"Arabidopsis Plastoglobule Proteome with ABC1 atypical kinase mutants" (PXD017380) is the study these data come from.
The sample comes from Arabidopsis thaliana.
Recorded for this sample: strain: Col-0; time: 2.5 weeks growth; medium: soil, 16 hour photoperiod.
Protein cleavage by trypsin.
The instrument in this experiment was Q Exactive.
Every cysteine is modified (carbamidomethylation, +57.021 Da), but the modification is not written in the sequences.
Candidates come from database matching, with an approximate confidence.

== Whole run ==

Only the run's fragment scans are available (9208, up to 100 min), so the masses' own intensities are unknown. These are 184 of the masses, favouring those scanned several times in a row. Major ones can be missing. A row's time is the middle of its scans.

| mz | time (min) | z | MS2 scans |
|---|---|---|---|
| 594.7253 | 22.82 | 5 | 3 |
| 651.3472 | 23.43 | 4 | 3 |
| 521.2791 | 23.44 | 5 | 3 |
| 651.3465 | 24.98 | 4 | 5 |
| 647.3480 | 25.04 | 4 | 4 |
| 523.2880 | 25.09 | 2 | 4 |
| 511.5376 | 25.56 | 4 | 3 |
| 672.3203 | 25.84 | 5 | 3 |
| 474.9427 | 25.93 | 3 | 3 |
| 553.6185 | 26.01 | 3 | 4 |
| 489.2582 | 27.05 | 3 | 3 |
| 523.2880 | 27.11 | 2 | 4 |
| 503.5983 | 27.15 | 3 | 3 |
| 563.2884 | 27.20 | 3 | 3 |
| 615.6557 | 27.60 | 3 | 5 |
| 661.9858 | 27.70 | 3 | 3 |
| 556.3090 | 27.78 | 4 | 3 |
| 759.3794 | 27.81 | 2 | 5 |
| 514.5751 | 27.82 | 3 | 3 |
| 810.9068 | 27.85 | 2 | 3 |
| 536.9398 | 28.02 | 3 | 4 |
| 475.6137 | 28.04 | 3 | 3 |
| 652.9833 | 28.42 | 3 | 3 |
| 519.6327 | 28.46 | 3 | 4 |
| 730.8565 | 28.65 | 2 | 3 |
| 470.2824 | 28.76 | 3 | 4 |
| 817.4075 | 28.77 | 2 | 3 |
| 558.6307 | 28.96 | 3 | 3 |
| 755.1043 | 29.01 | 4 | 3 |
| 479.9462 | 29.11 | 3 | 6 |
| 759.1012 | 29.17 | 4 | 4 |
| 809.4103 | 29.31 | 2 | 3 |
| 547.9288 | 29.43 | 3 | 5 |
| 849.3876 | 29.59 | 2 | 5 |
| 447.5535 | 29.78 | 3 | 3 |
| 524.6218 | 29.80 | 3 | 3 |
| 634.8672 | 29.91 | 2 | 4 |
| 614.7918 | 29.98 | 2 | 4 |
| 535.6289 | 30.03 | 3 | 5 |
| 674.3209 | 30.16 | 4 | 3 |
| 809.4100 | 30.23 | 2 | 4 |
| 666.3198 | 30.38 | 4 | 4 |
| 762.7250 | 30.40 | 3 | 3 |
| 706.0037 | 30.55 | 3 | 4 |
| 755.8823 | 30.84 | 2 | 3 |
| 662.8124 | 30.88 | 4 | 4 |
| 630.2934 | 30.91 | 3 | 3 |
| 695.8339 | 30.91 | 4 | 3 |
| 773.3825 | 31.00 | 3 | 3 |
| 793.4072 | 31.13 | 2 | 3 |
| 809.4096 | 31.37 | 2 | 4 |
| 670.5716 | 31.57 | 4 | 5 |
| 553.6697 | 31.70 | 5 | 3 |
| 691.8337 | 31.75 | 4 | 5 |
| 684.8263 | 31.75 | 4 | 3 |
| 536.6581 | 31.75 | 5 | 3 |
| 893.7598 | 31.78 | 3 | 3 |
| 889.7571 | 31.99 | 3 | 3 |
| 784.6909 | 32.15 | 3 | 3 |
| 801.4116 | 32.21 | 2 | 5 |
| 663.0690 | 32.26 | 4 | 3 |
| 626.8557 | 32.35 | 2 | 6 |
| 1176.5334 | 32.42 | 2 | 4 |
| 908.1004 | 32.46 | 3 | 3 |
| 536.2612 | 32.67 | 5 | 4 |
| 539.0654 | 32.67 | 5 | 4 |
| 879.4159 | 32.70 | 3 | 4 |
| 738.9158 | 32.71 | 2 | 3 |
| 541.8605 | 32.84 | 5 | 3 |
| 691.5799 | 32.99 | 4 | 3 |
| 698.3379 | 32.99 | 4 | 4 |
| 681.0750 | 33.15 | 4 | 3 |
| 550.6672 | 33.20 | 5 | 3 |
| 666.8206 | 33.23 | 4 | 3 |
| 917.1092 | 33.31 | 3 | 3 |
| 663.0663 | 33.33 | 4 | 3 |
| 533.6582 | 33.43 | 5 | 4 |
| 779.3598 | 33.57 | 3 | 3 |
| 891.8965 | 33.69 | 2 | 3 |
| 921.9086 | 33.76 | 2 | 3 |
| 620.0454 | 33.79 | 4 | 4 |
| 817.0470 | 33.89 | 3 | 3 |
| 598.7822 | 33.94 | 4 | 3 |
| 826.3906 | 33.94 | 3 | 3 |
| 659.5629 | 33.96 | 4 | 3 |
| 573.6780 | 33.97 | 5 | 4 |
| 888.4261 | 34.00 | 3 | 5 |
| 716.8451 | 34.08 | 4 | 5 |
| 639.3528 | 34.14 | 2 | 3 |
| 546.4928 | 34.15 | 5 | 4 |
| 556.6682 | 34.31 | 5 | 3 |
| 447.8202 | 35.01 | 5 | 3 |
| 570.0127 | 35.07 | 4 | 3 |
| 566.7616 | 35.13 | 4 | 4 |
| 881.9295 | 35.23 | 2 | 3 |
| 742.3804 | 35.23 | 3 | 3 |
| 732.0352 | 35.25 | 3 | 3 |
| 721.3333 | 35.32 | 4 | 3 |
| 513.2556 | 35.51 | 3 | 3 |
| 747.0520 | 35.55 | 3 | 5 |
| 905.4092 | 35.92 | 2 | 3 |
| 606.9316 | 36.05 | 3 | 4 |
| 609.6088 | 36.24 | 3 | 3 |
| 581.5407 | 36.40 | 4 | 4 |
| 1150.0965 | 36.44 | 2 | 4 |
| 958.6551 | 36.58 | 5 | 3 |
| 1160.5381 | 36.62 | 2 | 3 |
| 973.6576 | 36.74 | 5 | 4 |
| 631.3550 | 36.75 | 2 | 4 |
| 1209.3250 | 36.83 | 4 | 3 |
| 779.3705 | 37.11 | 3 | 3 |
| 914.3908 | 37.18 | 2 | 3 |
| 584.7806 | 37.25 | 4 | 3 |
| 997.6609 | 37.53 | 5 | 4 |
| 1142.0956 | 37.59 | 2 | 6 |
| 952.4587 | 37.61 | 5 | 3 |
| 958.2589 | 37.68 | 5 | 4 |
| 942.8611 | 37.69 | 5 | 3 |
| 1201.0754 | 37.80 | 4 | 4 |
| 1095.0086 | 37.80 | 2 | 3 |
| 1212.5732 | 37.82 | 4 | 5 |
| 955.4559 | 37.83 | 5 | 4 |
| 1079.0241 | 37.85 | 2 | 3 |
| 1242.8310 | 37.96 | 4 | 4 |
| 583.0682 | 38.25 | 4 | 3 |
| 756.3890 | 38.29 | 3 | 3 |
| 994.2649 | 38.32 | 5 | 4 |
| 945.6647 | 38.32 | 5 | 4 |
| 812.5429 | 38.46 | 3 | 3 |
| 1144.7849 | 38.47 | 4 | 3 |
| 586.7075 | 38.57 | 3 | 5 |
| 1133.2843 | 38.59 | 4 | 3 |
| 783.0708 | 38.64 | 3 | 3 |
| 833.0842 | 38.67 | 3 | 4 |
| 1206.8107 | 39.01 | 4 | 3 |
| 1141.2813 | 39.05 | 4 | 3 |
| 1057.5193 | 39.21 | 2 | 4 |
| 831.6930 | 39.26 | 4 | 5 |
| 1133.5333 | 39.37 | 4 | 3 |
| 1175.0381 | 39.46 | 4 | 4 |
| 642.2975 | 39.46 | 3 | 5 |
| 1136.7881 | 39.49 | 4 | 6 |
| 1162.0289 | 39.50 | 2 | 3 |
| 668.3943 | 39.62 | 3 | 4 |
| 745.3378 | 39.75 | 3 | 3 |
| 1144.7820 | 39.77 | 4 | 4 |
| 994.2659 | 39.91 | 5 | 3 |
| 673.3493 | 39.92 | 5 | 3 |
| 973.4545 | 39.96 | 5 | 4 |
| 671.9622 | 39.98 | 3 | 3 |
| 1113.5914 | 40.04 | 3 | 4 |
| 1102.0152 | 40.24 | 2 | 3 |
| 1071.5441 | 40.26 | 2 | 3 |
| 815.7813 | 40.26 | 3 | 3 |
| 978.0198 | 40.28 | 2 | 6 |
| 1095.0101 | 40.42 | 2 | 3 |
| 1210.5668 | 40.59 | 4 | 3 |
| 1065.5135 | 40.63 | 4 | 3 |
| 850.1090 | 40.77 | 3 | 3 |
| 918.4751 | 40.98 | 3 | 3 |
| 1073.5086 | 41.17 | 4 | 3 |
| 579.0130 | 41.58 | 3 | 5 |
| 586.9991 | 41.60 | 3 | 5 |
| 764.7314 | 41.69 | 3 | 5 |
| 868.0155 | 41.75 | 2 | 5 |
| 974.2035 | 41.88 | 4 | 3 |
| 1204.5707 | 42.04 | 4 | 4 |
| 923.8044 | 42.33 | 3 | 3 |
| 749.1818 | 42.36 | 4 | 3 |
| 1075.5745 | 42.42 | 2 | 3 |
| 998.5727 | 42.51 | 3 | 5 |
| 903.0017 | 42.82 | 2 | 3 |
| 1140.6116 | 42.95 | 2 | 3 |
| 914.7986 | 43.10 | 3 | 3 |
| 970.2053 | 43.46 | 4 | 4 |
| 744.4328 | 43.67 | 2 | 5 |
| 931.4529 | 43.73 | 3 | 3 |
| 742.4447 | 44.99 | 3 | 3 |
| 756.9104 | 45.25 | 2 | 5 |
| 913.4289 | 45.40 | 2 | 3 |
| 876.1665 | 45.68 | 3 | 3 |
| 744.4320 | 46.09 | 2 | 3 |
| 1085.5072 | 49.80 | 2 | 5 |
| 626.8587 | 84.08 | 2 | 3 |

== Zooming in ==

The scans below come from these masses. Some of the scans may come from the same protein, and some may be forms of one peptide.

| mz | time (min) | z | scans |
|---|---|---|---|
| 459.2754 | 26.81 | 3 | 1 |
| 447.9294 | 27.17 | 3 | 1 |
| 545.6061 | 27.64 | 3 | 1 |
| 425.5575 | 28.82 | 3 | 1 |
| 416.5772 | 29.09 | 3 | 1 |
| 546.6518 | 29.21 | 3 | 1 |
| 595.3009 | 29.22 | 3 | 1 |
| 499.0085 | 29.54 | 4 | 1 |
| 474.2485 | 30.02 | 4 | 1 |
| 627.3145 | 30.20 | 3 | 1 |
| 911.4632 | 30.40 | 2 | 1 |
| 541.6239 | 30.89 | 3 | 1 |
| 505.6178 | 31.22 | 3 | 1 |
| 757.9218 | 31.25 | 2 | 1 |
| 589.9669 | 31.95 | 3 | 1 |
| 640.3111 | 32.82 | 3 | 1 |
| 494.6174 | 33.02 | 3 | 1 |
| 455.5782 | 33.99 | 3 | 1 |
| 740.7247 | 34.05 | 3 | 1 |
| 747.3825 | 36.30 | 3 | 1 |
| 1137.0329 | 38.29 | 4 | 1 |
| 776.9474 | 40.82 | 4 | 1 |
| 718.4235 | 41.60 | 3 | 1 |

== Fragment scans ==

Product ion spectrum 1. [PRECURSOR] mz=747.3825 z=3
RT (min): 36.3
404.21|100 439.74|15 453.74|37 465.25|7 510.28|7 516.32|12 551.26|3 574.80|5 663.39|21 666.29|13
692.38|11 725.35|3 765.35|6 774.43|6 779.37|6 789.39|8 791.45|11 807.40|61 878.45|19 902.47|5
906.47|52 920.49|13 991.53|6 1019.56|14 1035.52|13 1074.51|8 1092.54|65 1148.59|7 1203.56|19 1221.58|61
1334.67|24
Interpretation: AIKMVAELDEPVEQNFVRK plus an aluminium ion in place of three protons (+23.958 Da), site not determined (35%) / other (65%)
Ion assignments: 510.28 = y8²⁺ | 663.39 = y5 | 725.35 = b13²⁺ | 774.43 = y6-NH3 | 789.39 = b14²⁺ | 791.45 = y6 | 902.47 = y7-H2O | 920.49 = y7 | 1019.56 = y8 | 1203.56 = b11-H2O | 1221.58 = b11

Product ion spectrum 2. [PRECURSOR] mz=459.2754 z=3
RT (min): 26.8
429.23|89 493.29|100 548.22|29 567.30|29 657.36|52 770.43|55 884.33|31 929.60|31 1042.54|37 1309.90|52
Interpretation: KVQHLLDLPNAK (90%)
Ion assignments: 493.29 = b4 | 657.36 = y6 | 770.43 = y7

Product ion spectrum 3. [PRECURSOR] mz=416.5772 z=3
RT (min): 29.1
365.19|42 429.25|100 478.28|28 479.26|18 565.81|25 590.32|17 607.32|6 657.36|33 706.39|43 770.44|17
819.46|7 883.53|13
Against scan 2, this peptide measures about 128.09 Da lighter. Shared peaks include scan 2's y6 and y7. Moved by the same mass: scan 2's b4 to 365.19 (b3 here).
Interpretation: VQHLLDLPNAK (99%)
Ion assignments: 365.19 = b3 | 429.25 = y4 | 478.28 = b4 | 479.26 = int(HLLD) | 565.81 = y10-H2O²⁺ | 657.36 = y6 | 706.39 = b6 | 770.44 = y7 | 819.46 = b7 | 883.53 = y8

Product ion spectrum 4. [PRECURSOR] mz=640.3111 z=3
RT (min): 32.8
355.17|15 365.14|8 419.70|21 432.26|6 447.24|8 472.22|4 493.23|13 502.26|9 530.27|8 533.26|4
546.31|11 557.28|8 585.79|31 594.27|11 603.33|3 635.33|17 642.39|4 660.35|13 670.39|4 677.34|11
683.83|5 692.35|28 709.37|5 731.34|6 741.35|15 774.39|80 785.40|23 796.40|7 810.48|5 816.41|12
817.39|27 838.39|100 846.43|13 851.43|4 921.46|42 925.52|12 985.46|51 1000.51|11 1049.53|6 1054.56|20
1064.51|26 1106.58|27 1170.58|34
Interpretation: EGVSYNVGKFPFM[Oxidation]ANSR (99%)
Ion assignments: 355.17 = b4-H2O | 419.70 = y7²⁺ | 447.24 = y4 | 493.23 = y8²⁺ | 530.27 = y5-CH4SO | 557.28 = y9²⁺ | 585.79 = y10²⁺ | 594.27 = y5 | 603.33 = y11-CH4SO²⁺ | 635.33 = y11²⁺ | 660.35 = y12-CH4SO²⁺ | 677.34 = y6-CH4SO | 683.83 = y12-NH3²⁺ | 692.35 = y12²⁺ | 731.34 = b7-H2O | 774.39 = y7-CH4SO | 817.39 = y14²⁺ | 838.39 = y7 | 921.46 = y8-CH4SO | 985.46 = y8 | 1064.51 = b10-NH3 | 1106.58 = y10-CH4SO | 1170.58 = y10

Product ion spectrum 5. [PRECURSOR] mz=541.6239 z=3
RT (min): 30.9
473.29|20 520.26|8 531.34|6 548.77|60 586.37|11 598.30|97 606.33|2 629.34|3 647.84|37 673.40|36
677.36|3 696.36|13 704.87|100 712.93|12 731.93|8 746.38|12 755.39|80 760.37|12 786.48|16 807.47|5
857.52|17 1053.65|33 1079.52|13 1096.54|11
Interpretation: ITNVVGTYEDLRSR (99%)
Ion assignments: 520.26 = y8²⁺ | 531.34 = y4 | 548.77 = y9²⁺ | 598.30 = y10²⁺ | 629.34 = y5-NH3 | 647.84 = y11²⁺ | 696.36 = y12-NH3²⁺ | 704.87 = y12²⁺ | 746.38 = y13-H2O²⁺ | 755.39 = y13²⁺ | 1079.52 = y9-NH3 | 1096.54 = y9

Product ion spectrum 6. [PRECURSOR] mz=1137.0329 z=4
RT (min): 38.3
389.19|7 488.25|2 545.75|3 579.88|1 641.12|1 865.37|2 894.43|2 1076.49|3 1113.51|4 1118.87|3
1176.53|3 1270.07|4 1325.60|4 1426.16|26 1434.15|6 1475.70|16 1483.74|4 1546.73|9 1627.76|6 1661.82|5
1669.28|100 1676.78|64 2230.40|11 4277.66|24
Interpretation: unknown

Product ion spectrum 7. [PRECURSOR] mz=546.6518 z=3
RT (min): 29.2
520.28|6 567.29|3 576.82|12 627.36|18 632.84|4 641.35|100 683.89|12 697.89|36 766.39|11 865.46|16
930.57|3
Interpretation: RDIGRNEVVLEIPK (90%)
Ion assignments: 520.28 = b9²⁺ | 576.82 = b10²⁺ | 627.36 = y11²⁺ | 632.84 = b11-NH3²⁺ | 641.35 = b11²⁺ | 683.89 = y12²⁺ | 697.89 = b12²⁺

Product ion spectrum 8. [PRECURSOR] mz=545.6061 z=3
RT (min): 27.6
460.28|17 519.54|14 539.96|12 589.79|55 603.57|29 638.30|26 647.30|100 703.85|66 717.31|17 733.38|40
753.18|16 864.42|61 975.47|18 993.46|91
Interpretation: EVIDGKEMSGEELAK (99%)
Ion assignments: 460.28 = y4 | 589.79 = y11²⁺ | 638.30 = y12-H2O²⁺ | 647.30 = y12²⁺ | 703.85 = y13²⁺ | 733.38 = y7 | 864.42 = y8 | 993.46 = y9

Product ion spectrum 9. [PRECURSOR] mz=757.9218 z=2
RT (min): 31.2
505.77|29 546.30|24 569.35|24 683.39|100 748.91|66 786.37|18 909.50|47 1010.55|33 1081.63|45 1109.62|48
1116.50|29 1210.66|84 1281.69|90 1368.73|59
Interpretation: RLWINPETVTASK (99%)
Ion assignments: 505.77 = b8²⁺ | 546.30 = b9-H2O²⁺ | 569.35 = b4 | 683.39 = b5 | 748.91 = precursor-H2O²⁺ | 909.50 = b7 | 1010.55 = b8 | 1109.62 = b9 | 1210.66 = b10 | 1281.69 = b11 | 1368.73 = b12

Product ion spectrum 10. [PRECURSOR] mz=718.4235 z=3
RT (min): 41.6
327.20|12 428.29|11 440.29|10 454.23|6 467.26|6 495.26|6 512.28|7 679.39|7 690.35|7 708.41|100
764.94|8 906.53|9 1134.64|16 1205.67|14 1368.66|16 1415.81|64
Interpretation: GQNLVLIPLADLINHNPAIK (90%)
Ion assignments: 327.20 = int(NLV) | 428.29 = y4 | 440.29 = int(NLVL) | 495.26 = b5-NH3 | 512.28 = b5 | 679.39 = y6 | 708.41 = y13²⁺ | 764.94 = y14²⁺ | 906.53 = y8 | 1134.64 = b11 | 1205.67 = y11 | 1415.81 = y13

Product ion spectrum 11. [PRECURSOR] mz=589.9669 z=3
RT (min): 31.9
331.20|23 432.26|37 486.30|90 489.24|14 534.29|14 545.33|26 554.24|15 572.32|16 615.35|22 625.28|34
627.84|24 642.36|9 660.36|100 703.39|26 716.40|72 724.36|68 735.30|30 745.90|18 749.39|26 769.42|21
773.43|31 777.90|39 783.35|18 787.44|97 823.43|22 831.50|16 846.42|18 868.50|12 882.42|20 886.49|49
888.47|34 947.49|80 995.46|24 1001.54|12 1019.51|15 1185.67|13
Interpretation: FLKESGSMDLDITSPK (90%)
Ion assignments: 331.20 = y3 | 545.33 = y5 | 642.36 = y6-H2O | 660.36 = y6 | 749.39 = b7 | 773.43 = y7 | 888.47 = y8 | 995.46 = b9 | 1019.51 = y9

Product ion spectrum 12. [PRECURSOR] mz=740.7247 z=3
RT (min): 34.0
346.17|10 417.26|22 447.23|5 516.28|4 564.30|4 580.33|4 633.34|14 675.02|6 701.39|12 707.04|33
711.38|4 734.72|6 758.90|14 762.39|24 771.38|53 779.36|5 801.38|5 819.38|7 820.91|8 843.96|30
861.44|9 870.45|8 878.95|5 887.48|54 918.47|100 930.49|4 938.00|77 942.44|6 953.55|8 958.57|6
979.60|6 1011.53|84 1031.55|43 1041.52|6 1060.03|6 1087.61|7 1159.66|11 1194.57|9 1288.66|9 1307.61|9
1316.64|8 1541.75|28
Interpretation: TPFTSGLDLEKIGVETDKGGR (99%)
Ion assignments: 346.17 = b3 | 417.26 = y4 | 447.23 = b4 | 516.28 = y10²⁺ | 580.33 = y11²⁺ | 633.34 = y6 | 701.39 = y13²⁺ | 707.04 = y20³⁺ | 734.72 = precursor-H2O³⁺ | 758.90 = y14²⁺ | 762.39 = y7 | 801.38 = b8-H2O | 819.38 = b8 | 843.96 = y16²⁺ | 861.44 = y8 | 878.95 = y17-NH3²⁺ | 887.48 = y17²⁺ | 918.47 = y9 | 938.00 = y18²⁺ | 1011.53 = y19²⁺ | 1031.55 = y10 | 1159.66 = y11

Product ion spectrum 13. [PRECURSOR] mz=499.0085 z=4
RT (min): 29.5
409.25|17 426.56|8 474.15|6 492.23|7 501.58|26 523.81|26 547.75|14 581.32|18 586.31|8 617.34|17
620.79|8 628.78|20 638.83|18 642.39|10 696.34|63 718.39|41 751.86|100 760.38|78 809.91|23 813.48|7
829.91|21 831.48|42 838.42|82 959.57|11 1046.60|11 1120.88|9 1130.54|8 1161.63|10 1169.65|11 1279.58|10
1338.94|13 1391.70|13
Interpretation: VAFGVQDDDSKLTAHYVK (99%)
Ion assignments: 409.25 = y3 | 474.15 = int(QDDD) | 523.81 = y9²⁺ | 581.32 = y10²⁺ | 617.34 = y5 | 638.83 = y11²⁺ | 696.34 = y12²⁺ | 718.39 = y6 | 751.86 = y13-NH3²⁺ | 760.38 = y13²⁺ | 809.91 = y14²⁺ | 829.91 = y15-NH3²⁺ | 831.48 = y7 | 838.42 = y15²⁺ | 959.57 = y8 | 1046.60 = y9 | 1161.63 = y10 | 1391.70 = y12

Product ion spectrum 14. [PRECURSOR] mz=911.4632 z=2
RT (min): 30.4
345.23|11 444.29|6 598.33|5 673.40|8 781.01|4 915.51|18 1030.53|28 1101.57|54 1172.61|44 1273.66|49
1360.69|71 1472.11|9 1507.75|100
Interpretation: SQVFSTAADNQTQVGIR (99%)
Ion assignments: 345.23 = y3 | 444.29 = y4 | 673.40 = y6 | 915.51 = y8 | 1030.53 = y9 | 1101.57 = y10 | 1172.61 = y11 | 1273.66 = y12 | 1360.69 = y13 | 1507.75 = y14

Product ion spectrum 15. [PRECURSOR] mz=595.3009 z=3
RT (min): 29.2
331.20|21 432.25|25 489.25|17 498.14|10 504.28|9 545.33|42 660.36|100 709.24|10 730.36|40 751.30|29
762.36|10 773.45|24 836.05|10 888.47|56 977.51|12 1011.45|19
Relative to scan 11, the neutral mass is about 16.00 Da heavier. Shared peaks include scan 11's y3, y5, y6, y7 and y8. Shifted by that mass: scan 11's b9 to 1011.45.
Interpretation: FLKESGSM[Oxidation]DLDITSPK (90%)
Ion assignments: 331.20 = y3 | 432.25 = y4 | 545.33 = y5 | 660.36 = y6 | 730.36 = y14-CH4SO²⁺ | 762.36 = y14²⁺ | 773.45 = y7 | 888.47 = y8 | 1011.45 = b9

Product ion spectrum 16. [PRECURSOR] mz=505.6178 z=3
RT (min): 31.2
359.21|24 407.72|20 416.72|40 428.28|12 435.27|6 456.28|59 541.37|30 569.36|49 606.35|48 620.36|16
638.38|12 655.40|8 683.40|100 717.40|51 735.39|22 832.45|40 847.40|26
Interpretation: RLWINPETVTASK (90%)
Ion assignments: 407.72 = y8-H2O²⁺ | 416.72 = y8²⁺ | 428.28 = a3 | 456.28 = b3 | 541.37 = a4 | 569.36 = b4 | 606.35 = y6 | 683.40 = b5 | 735.39 = y7 | 832.45 = y8

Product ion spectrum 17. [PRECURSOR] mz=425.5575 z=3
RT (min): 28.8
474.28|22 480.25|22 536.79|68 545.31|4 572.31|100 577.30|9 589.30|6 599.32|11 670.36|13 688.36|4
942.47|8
Interpretation: MAIDRVDIGER (99%)
Ion assignments: 474.28 = y4 | 480.25 = y8²⁺ | 536.79 = y9²⁺ | 572.31 = y10²⁺ | 589.30 = y5 | 670.36 = y6-H2O | 688.36 = y6 | 942.47 = y8-NH3

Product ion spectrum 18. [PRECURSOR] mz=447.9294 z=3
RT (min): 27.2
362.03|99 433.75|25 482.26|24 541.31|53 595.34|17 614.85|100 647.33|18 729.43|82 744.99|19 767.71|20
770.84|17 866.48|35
Interpretation: IFSKHPQLFPK (90%)
Ion assignments: 433.75 = y7²⁺ | 541.31 = y9²⁺ | 595.34 = b5-H2O | 614.85 = y10²⁺ | 729.43 = y6 | 866.48 = y7

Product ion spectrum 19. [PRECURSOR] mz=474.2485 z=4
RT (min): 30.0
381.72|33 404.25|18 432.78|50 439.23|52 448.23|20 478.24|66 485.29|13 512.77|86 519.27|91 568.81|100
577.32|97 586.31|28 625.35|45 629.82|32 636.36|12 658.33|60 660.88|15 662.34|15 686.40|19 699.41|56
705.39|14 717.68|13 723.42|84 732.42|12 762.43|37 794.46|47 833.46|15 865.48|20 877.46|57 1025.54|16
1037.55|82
Interpretation: KHEAIGSFFDGKVTAMR (99%)
Ion assignments: 381.72 = y7²⁺ | 439.23 = y8²⁺ | 448.23 = b4-H2O | 478.24 = y4 | 512.77 = y9²⁺ | 577.32 = y5 | 586.31 = y10²⁺ | 629.82 = y11²⁺ | 636.36 = b6 | 658.33 = y12²⁺ | 762.43 = y7 | 877.46 = y8

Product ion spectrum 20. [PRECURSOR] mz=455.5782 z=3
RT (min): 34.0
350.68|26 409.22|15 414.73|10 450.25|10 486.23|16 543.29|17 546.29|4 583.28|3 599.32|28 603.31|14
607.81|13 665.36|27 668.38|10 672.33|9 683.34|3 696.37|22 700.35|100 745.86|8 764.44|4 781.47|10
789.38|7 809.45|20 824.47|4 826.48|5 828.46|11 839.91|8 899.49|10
Interpretation: SSVKPSNYVEVR (60%) / other (40%)
Ion assignments: 350.68 = b7²⁺ | 546.29 = y9²⁺ | 665.36 = y5 | 683.34 = b7-NH3 | 700.35 = b7

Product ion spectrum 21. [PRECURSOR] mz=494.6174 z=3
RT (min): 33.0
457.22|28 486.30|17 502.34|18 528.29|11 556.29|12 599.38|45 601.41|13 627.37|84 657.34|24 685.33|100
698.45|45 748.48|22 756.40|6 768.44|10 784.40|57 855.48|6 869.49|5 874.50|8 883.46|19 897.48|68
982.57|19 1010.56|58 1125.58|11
Interpretation: DIGRNEVVLEIPK (99%)
Ion assignments: 486.30 = y4 | 528.29 = a5 | 556.29 = b5 | 599.38 = y5 | 627.37 = y11²⁺ | 657.34 = a6 | 685.33 = b6 | 698.45 = y6 | 756.40 = a7 | 784.40 = b7 | 883.46 = b8 | 1125.58 = b10

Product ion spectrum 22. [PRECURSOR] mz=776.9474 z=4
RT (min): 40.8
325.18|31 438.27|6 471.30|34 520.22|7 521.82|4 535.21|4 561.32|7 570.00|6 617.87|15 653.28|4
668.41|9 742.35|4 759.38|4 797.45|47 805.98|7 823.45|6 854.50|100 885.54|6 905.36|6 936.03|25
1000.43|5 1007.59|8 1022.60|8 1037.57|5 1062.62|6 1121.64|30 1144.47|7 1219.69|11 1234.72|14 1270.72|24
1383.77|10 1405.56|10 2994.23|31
Interpretation: KALNQLEPLNLYPNLITFHTISIPQVK (90%)
Ion assignments: 438.27 = int(PLNL) | 471.30 = y4 | 561.32 = b10²⁺ | 570.00 = y15³⁺ | 617.87 = b11²⁺ | 668.41 = b6 | 797.45 = b7 | 805.98 = y14²⁺ | 854.50 = y15²⁺ | 885.54 = y8 | 936.03 = y16²⁺ | 1007.59 = b9 | 1022.60 = y9 | 1121.64 = b10 | 1234.72 = b11 | 1270.72 = y11

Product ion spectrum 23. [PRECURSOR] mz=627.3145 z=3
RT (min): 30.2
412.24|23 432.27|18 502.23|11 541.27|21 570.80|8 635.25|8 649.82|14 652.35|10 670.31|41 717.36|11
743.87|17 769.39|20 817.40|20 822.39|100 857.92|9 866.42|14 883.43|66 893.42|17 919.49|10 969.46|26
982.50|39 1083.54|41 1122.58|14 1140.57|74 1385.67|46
Interpretation: FVFTSSAGTVNVEEHQK (99%)
Ion assignments: 412.24 = y3 | 541.27 = y4 | 570.80 = y10²⁺ | 649.82 = y12²⁺ | 670.31 = y5 | 743.87 = y14²⁺ | 769.39 = y6 | 817.40 = y15²⁺ | 857.92 = y16-H2O²⁺ | 883.43 = y7 | 982.50 = y8 | 1083.54 = y9 | 1140.57 = y10 | 1385.67 = y13

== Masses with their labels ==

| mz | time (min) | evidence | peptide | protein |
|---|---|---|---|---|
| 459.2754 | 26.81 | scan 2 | KVQHLLDLPNAK | DFRA |
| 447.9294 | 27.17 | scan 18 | IFSKHPQLFPK | hypothetical protein (A0A384KCR9) |
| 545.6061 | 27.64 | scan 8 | EVIDGKEMSGEELAK | A3G2XYLT |
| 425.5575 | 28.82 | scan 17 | MAIDRVDIGER | hypothetical protein (A0A384KCR9) |
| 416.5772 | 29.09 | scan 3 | VQHLLDLPNAK | DFRA |
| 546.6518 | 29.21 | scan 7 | RDIGRNEVVLEIPK | LSMT-L |
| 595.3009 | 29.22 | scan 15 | FLKESGSM[Oxidation]DLDITSPK | hypothetical protein (A0A384KCR9) |
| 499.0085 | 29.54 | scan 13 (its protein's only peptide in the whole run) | VAFGVQDDDSKLTAHYVK | FLA2 (rests on one peptide) |
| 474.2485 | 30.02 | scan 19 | KHEAIGSFFDGKVTAMR | A3G2XYLT |
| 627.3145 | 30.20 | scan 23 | FVFTSSAGTVNVEEHQK | DFRA |
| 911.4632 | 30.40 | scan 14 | SQVFSTAADNQTQVGIR | HSP70-10 |
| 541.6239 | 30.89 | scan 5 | ITNVVGTYEDLRSR | hypothetical protein (A0A384KCR9) |
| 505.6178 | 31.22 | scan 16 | RLWINPETVTASK | LSMT-L |
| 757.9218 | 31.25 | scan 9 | RLWINPETVTASK | LSMT-L |
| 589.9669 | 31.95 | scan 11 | FLKESGSMDLDITSPK | hypothetical protein (A0A384KCR9) |
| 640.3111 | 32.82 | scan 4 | EGVSYNVGKFPFM[Oxidation]ANSR | LPD2 |
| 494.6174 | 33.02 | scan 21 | DIGRNEVVLEIPK | LSMT-L |
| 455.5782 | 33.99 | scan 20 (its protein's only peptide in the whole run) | SSVKPSNYVEVR (uncertain) | F16N3.9 protein (Q9SX94), if the peptide is right (rests on one peptide) |
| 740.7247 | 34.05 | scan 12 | TPFTSGLDLEKIGVETDKGGR | LPD2 |
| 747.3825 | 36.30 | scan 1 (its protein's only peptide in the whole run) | AIKMVAELDEPVEQNFVRK with an aluminium ion in place of three protons (+23.958 Da) (unlocalised) (only a guess) | CHLH, if the peptide is right (rests on one peptide) |
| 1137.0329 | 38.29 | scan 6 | unknown | - |
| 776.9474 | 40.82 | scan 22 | KALNQLEPLNLYPNLITFHTISIPQVK | A3G2XYLT |
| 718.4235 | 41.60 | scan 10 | GQNLVLIPLADLINHNPAIK | LSMT-L |

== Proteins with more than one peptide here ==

- Scans 2, 3 and 23: 3 peptides of Dihydroflavonol 4-reductase (DFRA, P51102). These scans cover residues 44-55 and 123-139 of its 382 residues.
- Scans 4 and 12: 2 peptides of Dihydrolipoyl dehydrogenase 2, mitochondrial (LPD2, Q9M5K2). These scans cover residues 315-335 and 411-427 of its 507 residues.
- Scans 5, 11, 15, 17 and 18: 4 peptides of hypothetical protein (At3g07670, A0A384KCR9). These scans cover residues 91-101, 205-229 and 433-448 of its 504 residues.
- Scans 7, 9, 10, 16 and 21: 4 peptides of [Fructose-bisphosphate aldolase]-lysine N-methyltransferase, chloroplastic (LSMT-L, Q9XI84). These scans cover residues 83-109 and 224-243 of its 482 residues.
- Scans 8, 19 and 22: 3 peptides of Anthocyanidin 3-O-glucoside 2'''-O-xylosyltransferase (A3G2XYLT, Q9LVW3). These scans cover residues 49-75, 159-173 and 199-215 of its 468 residues.